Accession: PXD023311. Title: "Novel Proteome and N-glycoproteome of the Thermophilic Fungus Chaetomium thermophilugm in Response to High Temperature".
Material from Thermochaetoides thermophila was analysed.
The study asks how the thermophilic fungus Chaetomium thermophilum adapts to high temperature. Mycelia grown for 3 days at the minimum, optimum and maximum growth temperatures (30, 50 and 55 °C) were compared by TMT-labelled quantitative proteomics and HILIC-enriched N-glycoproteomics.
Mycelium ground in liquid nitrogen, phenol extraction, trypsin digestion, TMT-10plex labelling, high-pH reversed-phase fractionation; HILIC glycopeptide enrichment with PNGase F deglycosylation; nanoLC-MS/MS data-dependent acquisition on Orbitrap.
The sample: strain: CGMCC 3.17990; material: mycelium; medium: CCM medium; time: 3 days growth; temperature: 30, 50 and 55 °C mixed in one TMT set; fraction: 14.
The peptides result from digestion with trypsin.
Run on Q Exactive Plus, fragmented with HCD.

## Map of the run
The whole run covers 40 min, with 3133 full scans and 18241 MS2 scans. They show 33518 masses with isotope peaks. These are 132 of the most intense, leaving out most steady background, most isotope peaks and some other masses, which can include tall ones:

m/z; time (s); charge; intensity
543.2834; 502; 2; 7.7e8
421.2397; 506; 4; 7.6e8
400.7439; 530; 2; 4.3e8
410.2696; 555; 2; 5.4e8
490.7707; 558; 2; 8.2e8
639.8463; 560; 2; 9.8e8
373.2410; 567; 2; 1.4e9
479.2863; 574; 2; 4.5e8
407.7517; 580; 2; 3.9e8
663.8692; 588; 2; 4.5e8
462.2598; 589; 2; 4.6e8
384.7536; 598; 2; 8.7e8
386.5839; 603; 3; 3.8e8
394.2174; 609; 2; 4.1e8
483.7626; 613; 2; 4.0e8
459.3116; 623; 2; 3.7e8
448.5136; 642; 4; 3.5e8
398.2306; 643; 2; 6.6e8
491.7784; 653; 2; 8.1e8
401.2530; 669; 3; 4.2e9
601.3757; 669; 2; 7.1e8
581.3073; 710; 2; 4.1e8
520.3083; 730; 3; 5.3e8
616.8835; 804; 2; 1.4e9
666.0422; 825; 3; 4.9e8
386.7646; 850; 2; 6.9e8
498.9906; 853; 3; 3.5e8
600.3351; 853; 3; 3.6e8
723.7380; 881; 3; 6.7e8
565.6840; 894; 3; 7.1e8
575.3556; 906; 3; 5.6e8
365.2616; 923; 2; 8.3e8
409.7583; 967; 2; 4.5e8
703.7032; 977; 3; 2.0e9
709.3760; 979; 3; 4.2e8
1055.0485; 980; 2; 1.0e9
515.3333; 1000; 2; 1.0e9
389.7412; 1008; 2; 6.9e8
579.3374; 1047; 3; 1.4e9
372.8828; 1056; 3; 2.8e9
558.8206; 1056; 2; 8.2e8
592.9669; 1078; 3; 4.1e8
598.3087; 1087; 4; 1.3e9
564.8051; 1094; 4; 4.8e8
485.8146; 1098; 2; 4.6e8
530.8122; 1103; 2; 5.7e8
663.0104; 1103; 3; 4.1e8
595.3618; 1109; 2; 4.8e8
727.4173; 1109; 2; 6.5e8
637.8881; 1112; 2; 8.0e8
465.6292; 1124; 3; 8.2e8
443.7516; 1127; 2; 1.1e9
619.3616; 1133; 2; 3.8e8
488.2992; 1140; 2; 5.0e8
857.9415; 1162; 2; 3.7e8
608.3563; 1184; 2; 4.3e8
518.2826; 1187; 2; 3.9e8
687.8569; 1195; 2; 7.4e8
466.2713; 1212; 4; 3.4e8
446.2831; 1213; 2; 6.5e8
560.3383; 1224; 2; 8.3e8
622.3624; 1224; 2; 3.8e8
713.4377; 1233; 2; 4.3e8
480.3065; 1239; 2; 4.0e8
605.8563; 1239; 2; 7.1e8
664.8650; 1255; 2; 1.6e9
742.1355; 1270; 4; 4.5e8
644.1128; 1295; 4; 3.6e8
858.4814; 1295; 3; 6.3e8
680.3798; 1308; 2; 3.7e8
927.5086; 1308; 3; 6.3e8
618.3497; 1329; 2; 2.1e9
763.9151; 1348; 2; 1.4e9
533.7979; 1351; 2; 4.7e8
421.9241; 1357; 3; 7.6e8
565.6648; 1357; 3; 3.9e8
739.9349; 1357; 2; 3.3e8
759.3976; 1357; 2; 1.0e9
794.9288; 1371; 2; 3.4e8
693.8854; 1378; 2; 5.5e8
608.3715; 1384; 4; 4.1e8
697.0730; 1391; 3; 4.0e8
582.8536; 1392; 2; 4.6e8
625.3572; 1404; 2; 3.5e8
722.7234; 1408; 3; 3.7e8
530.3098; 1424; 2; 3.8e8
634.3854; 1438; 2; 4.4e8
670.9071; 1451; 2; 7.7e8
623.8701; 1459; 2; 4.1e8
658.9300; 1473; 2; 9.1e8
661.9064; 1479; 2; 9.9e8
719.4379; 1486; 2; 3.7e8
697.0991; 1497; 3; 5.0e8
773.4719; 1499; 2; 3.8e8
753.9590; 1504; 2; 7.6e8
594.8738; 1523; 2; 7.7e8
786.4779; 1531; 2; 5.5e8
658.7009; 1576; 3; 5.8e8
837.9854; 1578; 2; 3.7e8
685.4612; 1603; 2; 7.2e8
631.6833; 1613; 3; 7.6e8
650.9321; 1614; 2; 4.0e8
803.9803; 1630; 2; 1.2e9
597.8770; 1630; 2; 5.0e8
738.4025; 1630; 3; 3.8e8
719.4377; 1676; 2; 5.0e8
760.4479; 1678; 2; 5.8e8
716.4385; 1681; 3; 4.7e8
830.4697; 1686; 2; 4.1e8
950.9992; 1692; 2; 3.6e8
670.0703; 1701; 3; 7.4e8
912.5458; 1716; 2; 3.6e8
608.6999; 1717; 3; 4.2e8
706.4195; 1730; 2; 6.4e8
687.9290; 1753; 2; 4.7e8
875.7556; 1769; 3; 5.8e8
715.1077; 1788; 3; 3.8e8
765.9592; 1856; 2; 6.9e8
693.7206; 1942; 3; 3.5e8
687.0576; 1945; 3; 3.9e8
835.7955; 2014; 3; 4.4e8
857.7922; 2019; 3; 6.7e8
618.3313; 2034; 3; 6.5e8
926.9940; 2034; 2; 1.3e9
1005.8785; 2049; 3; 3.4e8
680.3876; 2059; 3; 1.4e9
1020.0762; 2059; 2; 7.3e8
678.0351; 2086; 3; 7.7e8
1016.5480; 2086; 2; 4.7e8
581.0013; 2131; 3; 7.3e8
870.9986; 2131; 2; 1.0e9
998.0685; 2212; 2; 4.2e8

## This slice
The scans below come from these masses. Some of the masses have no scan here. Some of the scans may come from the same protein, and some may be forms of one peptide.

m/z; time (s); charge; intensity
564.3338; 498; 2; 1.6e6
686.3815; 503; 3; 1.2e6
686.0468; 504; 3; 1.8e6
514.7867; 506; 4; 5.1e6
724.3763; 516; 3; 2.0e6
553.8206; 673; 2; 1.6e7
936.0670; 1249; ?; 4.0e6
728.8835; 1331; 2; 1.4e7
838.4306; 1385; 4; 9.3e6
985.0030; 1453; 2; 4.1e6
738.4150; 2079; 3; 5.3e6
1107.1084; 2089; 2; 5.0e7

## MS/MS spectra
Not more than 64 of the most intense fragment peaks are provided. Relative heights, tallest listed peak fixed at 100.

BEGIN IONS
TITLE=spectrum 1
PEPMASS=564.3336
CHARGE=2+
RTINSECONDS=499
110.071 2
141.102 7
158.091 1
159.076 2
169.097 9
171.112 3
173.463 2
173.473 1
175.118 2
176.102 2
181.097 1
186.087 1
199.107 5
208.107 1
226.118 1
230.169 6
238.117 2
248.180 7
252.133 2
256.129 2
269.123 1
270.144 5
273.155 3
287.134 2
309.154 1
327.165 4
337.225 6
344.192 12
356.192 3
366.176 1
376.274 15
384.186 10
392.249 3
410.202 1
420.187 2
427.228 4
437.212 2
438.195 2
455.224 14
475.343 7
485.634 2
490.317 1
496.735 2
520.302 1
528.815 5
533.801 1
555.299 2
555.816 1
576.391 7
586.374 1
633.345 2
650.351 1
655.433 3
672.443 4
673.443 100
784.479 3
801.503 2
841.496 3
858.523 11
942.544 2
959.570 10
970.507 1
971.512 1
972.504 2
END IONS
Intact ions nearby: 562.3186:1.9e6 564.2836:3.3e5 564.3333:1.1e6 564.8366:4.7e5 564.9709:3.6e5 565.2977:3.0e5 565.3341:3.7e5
Fragment annotation:
a2 141.102
int(GQ-CO) 158.091
int(TG) 159.076
b2 169.097
int(PT-CO) 171.112
int(PT-H2O) 181.097
int(GQ) 186.087
int(PT) 199.107
int(QP) 226.118
cleaved tag 230.169
int(PTG-H2O) 238.117
b3-H2O 252.133
int(PTG) 256.129
int(TGQ-H2O) 269.123
b3 270.144
int(TGQ) 287.134
b4-H2O 309.154
b4 327.165
y4²⁺ 337.225
y1 376.274
int(PTGQ) 384.186
y5-H2O²⁺ 392.249
a5 427.228
b5-H2O 437.212
b5-NH3 438.195
b5 455.224
y2 475.343
y8-NH3²⁺ 520.302
y8²⁺ 528.815
parent-NH3²⁺ 555.816
y3 576.391
y4-H2O 655.433
y4 673.443
y5-NH3 784.479
y5 801.503
y6-NH3 841.496
y6 858.523
y7-NH3 942.544
y7 959.570
Sequence: APTGQPTVK[TMT6plex] 99%
From: LsmAD domain-containing protein (CTHT_0015730, G0S224, Chaetomium thermophilum)

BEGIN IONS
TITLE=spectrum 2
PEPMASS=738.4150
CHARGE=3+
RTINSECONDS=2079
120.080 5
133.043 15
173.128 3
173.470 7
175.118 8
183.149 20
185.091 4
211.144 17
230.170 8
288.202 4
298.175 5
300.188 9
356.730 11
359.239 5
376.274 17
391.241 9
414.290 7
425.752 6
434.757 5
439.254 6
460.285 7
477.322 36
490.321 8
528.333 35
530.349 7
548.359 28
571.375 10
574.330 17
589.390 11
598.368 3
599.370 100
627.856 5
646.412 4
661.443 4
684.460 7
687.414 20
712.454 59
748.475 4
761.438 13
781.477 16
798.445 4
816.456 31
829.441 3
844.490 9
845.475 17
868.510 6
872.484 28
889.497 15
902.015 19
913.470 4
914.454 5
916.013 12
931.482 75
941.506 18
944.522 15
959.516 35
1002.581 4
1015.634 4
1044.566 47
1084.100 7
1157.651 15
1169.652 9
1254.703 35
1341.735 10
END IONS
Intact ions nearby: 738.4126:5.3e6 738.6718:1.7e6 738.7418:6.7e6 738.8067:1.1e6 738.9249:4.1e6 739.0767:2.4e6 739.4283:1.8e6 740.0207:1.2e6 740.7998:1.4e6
Fragment annotation:
immonium C(cam) 133.043
y1 175.118
int(PL-CO) 183.149
int(SP) 185.091
int(PL) 211.144
cleaved tag 230.170
y2 288.202
int(SPL) 298.175
y3 359.239
b2 414.290
int(PLID) 439.254
y4 460.285
b3 528.333
a4 571.375
y5 574.330
b4 599.370
y11²⁺ 627.856
a5 684.460
y6 687.414
b5 712.454
y7-H2O 798.445
y7 816.456
a6 844.490
b6 872.484
y8-H2O 913.470
y8-NH3 914.454
y8 931.482
b7-H2O 941.506
b7 959.516
y9 1044.566
y10 1157.651
b9 1169.652
y11 1254.703
y12 1341.735
Sequence: [TMT6plex]-ALNALC[Carbamidomethyl]SPLIDELNTALR 90%
From: Probable enoyl-CoA hydratase, mitochondrial (CTHT_0070770, G0SFG9, Chaetomium thermophilum)

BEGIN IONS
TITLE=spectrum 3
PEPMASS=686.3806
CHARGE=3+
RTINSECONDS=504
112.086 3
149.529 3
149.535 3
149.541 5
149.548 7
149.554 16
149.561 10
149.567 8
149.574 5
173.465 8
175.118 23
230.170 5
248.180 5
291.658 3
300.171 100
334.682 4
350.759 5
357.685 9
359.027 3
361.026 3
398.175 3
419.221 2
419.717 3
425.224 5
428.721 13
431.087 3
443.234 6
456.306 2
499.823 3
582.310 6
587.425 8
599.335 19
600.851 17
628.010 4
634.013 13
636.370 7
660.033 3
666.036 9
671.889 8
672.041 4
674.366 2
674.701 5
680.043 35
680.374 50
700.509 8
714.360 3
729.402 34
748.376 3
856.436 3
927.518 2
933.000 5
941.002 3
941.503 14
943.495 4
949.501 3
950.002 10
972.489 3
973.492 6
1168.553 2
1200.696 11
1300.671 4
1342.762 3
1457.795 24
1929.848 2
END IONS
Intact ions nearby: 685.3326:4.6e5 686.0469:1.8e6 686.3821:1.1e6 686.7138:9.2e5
Fragment annotation:
immonium R-NH3 112.086
y1 175.118
cleaved tag 230.170
y5-NH3²⁺ 291.658
y5²⁺ 300.171
b2²⁺ 350.759
y6²⁺ 357.685
int(GPNR) 425.224
y8²⁺ 428.721
b4²⁺ 456.306
b5²⁺ 499.823
y5-NH3 582.310
b1 587.425
y5 599.335
b7²⁺ 600.851
b8²⁺ 636.370
b9²⁺ 671.889
parent-H2O³⁺ 680.043
parent-NH3³⁺ 680.374
b2 700.509
y6 714.360
b10²⁺ 729.402
y8 856.436
b14-NH3²⁺ 933.000
b14²⁺ 941.503
b7 1200.696
b9 1342.762
b10 1457.795
Sequence: [TMT6plex]-K[TMT6plex]LPNSSDAAN[Deamidated]GPNRR with an M+1 precursor 90%
From: LsmAD domain-containing protein (CTHT_0015730, G0S224, Chaetomium thermophilum)

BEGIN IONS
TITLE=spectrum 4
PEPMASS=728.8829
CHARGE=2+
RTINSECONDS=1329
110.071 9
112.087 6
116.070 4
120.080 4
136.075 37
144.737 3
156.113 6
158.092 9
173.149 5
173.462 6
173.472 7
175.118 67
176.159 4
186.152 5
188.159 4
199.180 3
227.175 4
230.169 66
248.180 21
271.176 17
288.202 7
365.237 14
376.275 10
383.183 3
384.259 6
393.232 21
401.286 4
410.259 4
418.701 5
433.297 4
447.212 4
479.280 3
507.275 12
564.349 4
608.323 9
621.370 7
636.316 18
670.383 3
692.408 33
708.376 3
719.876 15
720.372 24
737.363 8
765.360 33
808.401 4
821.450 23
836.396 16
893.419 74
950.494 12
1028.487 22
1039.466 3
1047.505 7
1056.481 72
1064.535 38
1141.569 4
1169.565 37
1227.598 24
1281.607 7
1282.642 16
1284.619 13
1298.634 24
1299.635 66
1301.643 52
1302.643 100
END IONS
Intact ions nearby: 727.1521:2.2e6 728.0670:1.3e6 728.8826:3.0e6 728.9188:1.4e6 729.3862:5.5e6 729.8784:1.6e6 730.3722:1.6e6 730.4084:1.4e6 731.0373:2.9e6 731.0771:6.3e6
Fragment annotation:
immonium R-NH3 112.087
immonium Y 136.075
y1-NH3 158.092
y1 175.118
int(LL-CO) 199.180
int(LL) 227.175
cleaved tag 230.169
y2-NH3 271.176
y2 288.202
a1 365.237
y3-NH3 384.259
b1 393.232
y3 401.286
a2 479.280
b2 507.275
y4 564.349
a3 608.323
y5 621.370
b3 636.316
y6 692.408
parent-H2O²⁺ 719.876
parent-NH3²⁺ 720.372
a4 737.363
b4 765.360
a5 808.401
y7 821.450
b5 836.396
b6 893.419
y8 950.494
a7 1028.487
y9-NH3 1047.505
b7 1056.481
y9 1064.535
a8 1141.569
b8 1169.565
b9 1282.642
Sequence: [TMT6plex]-YNEEAGYLLR 99%
From: Glutathione synthetase (CTHT_0023990, G0S540, Chaetomium thermophilum)

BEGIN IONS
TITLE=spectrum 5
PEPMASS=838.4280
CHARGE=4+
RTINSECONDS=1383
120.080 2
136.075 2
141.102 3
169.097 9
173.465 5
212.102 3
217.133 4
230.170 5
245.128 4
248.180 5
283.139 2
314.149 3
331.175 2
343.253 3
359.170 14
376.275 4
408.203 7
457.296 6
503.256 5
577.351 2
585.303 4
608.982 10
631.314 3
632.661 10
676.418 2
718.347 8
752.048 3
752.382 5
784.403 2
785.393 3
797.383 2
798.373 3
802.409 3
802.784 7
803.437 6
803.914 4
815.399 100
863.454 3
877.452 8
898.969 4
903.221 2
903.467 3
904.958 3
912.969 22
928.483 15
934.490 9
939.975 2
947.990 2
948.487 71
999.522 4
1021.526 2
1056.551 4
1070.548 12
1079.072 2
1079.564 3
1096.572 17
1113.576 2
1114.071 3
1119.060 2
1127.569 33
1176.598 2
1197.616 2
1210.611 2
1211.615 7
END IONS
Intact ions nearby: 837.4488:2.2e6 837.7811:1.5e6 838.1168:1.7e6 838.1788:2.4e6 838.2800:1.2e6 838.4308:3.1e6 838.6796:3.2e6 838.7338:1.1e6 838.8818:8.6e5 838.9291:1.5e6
Fragment annotation:
immonium F 120.080
int(AP-CO) 141.102
int(AP) 169.097
int(NP) 212.102
int(PF-CO) 217.133
cleaved tag 230.170
int(PF) 245.128
int(PNA) 283.139
b1 343.253
int(PFN) 359.170
y8²⁺ 408.203
b2 457.296
y5 503.256
b13³⁺ 585.303
b14³⁺ 608.982
y6 631.314
b15³⁺ 632.661
y7 718.347
b18³⁺ 752.048
b18³⁺ 13C 752.382
b19³⁺ 784.403
y8-H2O 797.383
y8-NH3 798.373
b12²⁺ 803.914
y8 815.399
b13²⁺ 877.452
b14²⁺ 912.969
y9 928.483
b15-NH3²⁺ 939.975
b15²⁺ 948.487
y10 999.522
b7 1021.526
b17²⁺ 1070.548
y11 1096.572
b18-NH3²⁺ 1119.060
b18²⁺ 1127.569
y12 1210.611
b20²⁺ 1211.615
Sequence: [TMT6plex]-LNPNSHEFRPNAFAAPFNPAIPSQGSSPR with an M+1 precursor 99%
From: LsmAD domain-containing protein (CTHT_0015730, G0S224, Chaetomium thermophilum)

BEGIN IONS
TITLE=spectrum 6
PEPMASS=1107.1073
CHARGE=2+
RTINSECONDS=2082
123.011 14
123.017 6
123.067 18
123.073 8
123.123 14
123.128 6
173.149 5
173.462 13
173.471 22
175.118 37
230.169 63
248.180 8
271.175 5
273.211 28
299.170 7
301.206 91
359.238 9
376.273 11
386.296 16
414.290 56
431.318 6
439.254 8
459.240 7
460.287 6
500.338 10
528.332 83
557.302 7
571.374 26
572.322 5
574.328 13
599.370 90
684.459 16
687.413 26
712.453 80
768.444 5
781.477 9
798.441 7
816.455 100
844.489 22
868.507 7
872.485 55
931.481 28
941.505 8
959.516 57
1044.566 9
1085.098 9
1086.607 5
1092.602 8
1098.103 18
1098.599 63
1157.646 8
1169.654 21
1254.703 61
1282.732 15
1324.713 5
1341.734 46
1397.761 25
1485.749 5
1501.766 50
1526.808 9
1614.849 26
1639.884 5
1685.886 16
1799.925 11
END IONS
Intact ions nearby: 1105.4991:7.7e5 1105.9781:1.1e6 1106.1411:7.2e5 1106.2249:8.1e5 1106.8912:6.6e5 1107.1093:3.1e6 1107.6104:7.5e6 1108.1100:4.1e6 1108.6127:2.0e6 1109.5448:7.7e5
Same neutral mass as scan 2, in a different charge state and at about the same time. The peaks in common include scan 2's y5, y6, y7, y8, y9, y10, y11 and y12.
Fragment annotation:
y1 175.118
cleaved tag 230.169
y2-NH3 271.175
a1 273.211
int(LNA) 299.170
b1 301.206
y3 359.238
a2 386.296
b2 414.290
int(PLID) 439.254
y4 460.287
a3 500.338
b3 528.332
y5-NH3 557.302
a4 571.374
y5 574.328
b4 599.370
a5 684.459
y6 687.413
b5 712.453
y7-H2O 798.441
y7 816.455
a6 844.489
b6 872.485
y8 931.481
b7-H2O 941.505
b7 959.516
y9 1044.566
parent-H2O²⁺ 1098.103
parent-NH3²⁺ 1098.599
y10 1157.646
b9 1169.654
y11 1254.703
b10 1282.732
y12-NH3 1324.713
y12 1341.734
b11 1397.761
y13 1501.766
b12 1526.808
y14 1614.849
b13 1639.884
y15 1685.886
y16 1799.925
Sequence: [TMT6plex]-ALNALC[Carbamidomethyl]SPLIDELNTALR 99%
From: Probable enoyl-CoA hydratase, mitochondrial (CTHT_0070770, G0SFG9, Chaetomium thermophilum)

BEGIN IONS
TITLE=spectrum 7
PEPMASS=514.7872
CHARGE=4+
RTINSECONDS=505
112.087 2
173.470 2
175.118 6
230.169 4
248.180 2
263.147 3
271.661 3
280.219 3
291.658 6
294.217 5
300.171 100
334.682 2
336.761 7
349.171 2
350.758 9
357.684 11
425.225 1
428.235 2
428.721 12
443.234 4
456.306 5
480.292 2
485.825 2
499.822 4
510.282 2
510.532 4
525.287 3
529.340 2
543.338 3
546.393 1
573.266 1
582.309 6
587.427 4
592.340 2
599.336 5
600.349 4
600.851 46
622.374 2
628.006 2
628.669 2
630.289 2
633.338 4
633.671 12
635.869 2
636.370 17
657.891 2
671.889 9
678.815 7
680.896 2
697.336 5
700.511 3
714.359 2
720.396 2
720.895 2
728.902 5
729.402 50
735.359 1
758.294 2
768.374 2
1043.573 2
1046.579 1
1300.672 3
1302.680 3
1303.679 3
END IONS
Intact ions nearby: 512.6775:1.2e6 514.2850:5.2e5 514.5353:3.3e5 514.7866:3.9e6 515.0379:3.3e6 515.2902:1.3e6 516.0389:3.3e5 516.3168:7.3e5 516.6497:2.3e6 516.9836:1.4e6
Fragment annotation:
immonium R-NH3 112.087
y1 175.118
cleaved tag 230.169
y4-NH3²⁺ 263.147
y4²⁺ 271.661
y5-NH3²⁺ 291.658
b1²⁺ 294.217
y5²⁺ 300.171
y6-NH3²⁺ 349.171
b2²⁺ 350.758
y6²⁺ 357.684
int(GPNR) 425.225
y3-NH3 428.235
y8²⁺ 428.721
b4²⁺ 456.306
b5²⁺ 499.822
parent-H2O⁴⁺ 510.282
parent-NH3⁴⁺ 510.532
y4-NH3 525.287
b6²⁺ 543.338
y11²⁺ 573.266
y5-NH3 582.309
b1 587.427
b7-NH3²⁺ 592.340
y5 599.336
b7²⁺ 600.851
b14³⁺ 628.006
y12²⁺ 630.289
b8²⁺ 636.370
b9²⁺ 671.889
y13²⁺ 678.815
y6-NH3 697.336
b2 700.511
y6 714.359
b10-H2O²⁺ 720.396
b10-NH3²⁺ 720.895
b10²⁺ 729.402
y14²⁺ 735.359
y7-NH3 768.374
Sequence: [TMT6plex]-K[TMT6plex]LPNSSDAAN[Deamidated]GPNRR 99%
From: LsmAD domain-containing protein (CTHT_0015730, G0S224, Chaetomium thermophilum)

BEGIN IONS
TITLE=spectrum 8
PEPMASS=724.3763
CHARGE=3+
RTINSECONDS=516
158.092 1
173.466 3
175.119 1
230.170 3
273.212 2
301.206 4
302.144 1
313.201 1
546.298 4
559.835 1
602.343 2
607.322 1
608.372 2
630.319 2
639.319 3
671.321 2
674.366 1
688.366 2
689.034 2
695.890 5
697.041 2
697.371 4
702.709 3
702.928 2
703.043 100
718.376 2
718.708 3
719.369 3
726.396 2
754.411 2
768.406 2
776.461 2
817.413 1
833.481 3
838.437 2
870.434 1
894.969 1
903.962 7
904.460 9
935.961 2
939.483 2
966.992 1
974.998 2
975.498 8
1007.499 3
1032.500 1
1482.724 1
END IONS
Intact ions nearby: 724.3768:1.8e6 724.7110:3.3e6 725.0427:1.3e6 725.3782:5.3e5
Fragment annotation:
y1-NH3 158.092
y1 175.119
cleaved tag 230.170
a1 273.212
b1 301.206
y3-NH3 302.144
b4²⁺ 313.201
b10²⁺ 602.343
b4-NH3 608.372
b12²⁺ 674.366
parent-CH4SO³⁺ 703.043
parent-H2O³⁺ 718.376
parent-NH3³⁺ 718.708
b14²⁺ 768.406
b6-NH3 776.461
y9-CH4SO 817.413
b7-NH3 833.481
b16²⁺ 870.434
y19-CH4SO²⁺ 903.962
y19-CH4SO²⁺ 13C 904.460
y19²⁺ 935.961
y11-CH4SO 1032.500
y16-CH4SO 1482.724
Sequence: [TMT6plex]-APARPAGPQQSGSTM[Oxidation]GLSGR 90%
From: LsmAD domain-containing protein (CTHT_0015730, G0S224, Chaetomium thermophilum)

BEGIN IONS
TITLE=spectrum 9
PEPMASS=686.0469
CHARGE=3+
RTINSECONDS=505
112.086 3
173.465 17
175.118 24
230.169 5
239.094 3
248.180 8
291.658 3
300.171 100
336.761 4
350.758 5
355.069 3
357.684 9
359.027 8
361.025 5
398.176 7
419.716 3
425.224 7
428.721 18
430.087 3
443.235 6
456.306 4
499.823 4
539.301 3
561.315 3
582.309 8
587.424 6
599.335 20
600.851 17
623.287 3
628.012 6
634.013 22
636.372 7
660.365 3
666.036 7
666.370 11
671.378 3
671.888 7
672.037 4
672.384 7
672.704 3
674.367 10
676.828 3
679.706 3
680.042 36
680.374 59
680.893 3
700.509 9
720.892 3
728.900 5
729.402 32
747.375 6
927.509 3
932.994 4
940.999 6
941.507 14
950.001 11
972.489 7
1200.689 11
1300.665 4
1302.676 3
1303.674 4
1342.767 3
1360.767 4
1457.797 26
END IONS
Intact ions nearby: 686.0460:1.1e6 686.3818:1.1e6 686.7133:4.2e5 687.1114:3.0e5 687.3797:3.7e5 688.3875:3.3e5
The same neutral mass as scan 7, in a different charge state and at about the same time. Recurring here: scan 7's b8²⁺, b9²⁺, b10²⁺, y1, y5, y5²⁺, y6²⁺ and y8²⁺.
Fragment annotation:
immonium R-NH3 112.086
y1 175.118
cleaved tag 230.169
y5-NH3²⁺ 291.658
y5²⁺ 300.171
b2²⁺ 350.758
y6²⁺ 357.684
int(GPNR) 425.224
y8²⁺ 428.721
b4²⁺ 456.306
b5²⁺ 499.823
y5-NH3 582.309
b1 587.424
y5 599.335
b7²⁺ 600.851
b8²⁺ 636.372
b9²⁺ 671.888
b9²⁺ 13C 672.384
parent-H2O³⁺ 680.042
parent-NH3³⁺ 680.374
b2 700.509
b10-NH3²⁺ 720.892
b10²⁺ 729.402
b14-NH3²⁺ 932.994
b14²⁺ 941.507
b7 1200.689
b9 1342.767
b10 1457.797
Sequence: [TMT6plex]-K[TMT6plex]LPNSSDAAN[Deamidated]GPNRR 99%
From: LsmAD domain-containing protein (CTHT_0015730, G0S224, Chaetomium thermophilum)

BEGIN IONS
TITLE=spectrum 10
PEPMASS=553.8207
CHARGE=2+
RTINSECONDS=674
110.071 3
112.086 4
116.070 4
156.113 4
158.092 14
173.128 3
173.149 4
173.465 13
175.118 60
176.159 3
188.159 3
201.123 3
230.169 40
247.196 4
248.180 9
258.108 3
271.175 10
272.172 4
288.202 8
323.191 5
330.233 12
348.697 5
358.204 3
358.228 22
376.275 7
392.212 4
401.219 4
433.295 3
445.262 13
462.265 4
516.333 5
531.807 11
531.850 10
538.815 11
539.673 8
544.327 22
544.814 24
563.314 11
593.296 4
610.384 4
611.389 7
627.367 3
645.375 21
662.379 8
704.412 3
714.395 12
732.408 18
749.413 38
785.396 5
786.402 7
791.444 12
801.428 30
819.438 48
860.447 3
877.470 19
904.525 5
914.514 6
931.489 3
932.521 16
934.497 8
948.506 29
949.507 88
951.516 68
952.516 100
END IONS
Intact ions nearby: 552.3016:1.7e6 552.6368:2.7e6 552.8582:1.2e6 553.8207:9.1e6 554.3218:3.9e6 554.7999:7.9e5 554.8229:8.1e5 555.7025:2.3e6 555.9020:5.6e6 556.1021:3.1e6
Fragment annotation:
immonium R-NH3 112.086
y1-NH3 158.092
int(VT-CO) 173.128
y1 175.118
int(VT) 201.123
cleaved tag 230.169
y2-NH3 271.175
y2 288.202
a1 330.233
y3-NH3 358.204
b1 358.228
b2 445.262
y4 462.265
a3 516.333
b3 544.327
parent-H2O²⁺ 544.814
y5 563.314
b4-H2O 627.367
b4 645.375
y6 662.379
a5 704.412
b5-H2O 714.395
b5 732.408
y7 749.413
a6 791.444
b6-H2O 801.428
b6 819.438
a7 904.525
b7-H2O 914.514
b7 932.521
Sequence: [TMT6plex]-QSVTSSLR 99%
From: LsmAD domain-containing protein (CTHT_0015730, G0S224, Chaetomium thermophilum)

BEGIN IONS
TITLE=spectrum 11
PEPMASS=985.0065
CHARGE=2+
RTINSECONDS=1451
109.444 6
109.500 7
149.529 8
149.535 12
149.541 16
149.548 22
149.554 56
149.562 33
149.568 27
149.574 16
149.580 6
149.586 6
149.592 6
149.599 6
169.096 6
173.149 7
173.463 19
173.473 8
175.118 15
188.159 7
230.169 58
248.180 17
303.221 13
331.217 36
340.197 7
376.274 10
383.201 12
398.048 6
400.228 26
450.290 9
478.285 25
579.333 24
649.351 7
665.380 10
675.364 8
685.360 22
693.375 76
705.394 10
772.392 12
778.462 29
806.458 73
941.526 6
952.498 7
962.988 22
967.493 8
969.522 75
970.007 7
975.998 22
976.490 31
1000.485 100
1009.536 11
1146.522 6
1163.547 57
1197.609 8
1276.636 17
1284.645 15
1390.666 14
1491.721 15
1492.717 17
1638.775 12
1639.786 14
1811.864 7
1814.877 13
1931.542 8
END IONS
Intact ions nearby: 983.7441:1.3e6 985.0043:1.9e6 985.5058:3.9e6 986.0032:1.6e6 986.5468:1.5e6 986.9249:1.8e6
Fragment annotation:
int(PA) 169.096
y1 175.118
cleaved tag 230.169
a1 303.221
b1 331.217
y4-NH3 383.201
y4 400.228
a2 450.290
b2 478.285
b3 579.333
a4 665.380
b4-H2O 675.364
y7 685.360
b4 693.375
y8 772.392
a5 778.462
b5 806.458
a6 941.526
b6-NH3 952.498
b6 969.522
parent-H2O²⁺ 975.998
parent-NH3²⁺ 976.490
y10 1000.485
y11-NH3 1146.522
y11 1163.547
b8 1197.609
y12 1276.636
b9 1284.645
y13 1390.666
y14 1491.721
y14 13C 1492.717
y15 1638.775
y15 13C 1639.786
Sequence: [TMT6plex]-TFTNIYPMSPSTPAGR 99%
From: Glutathione synthetase (CTHT_0023990, G0S540, Chaetomium thermophilum)

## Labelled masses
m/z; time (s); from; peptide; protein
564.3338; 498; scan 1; APTGQPTVK[TMT6plex]; LsmAD domain-containing protein (G0S224)
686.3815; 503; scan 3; [TMT6plex]-K[TMT6plex]LPNSSDAAN[Deamidated]GPNRR with an M+1 precursor; LsmAD domain-containing protein (G0S224)
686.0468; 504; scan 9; [TMT6plex]-K[TMT6plex]LPNSSDAAN[Deamidated]GPNRR; LsmAD domain-containing protein (G0S224)
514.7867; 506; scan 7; [TMT6plex]-K[TMT6plex]LPNSSDAAN[Deamidated]GPNRR; LsmAD domain-containing protein (G0S224)
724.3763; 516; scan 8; [TMT6plex]-APARPAGPQQSGSTM[Oxidation]GLSGR; LsmAD domain-containing protein (G0S224)
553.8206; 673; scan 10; [TMT6plex]-QSVTSSLR; LsmAD domain-containing protein (G0S224)
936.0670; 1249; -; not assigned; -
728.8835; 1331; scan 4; [TMT6plex]-YNEEAGYLLR; Glutathione synthetase (G0S540)
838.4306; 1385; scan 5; [TMT6plex]-LNPNSHEFRPNAFAAPFNPAIPSQGSSPR with an M+1 precursor; LsmAD domain-containing protein (G0S224)
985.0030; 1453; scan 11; [TMT6plex]-TFTNIYPMSPSTPAGR; Glutathione synthetase (G0S540)
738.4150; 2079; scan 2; [TMT6plex]-ALNALC[Carbamidomethyl]SPLIDELNTALR; Probable enoyl-CoA hydratase, mitochondrial (G0SFG9)
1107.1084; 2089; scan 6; [TMT6plex]-ALNALC[Carbamidomethyl]SPLIDELNTALR; Probable enoyl-CoA hydratase, mitochondrial (G0SFG9)

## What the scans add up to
- Scans 1, 3, 5, 7, 8, 9 and 10: 5 peptides of LsmAD domain-containing protein (CTHT_0015730, G0S224, Chaetomium thermophilum). These scans cover residues 79-86, 123-137, 319-327, 620-639 and 730-758 of its 1092 residues.
- Scans 4 and 11: 2 peptides of Glutathione synthetase (CTHT_0023990, G0S540, Chaetomium thermophilum). These scans cover residues 365-380 and 475-484 of its 508 residues.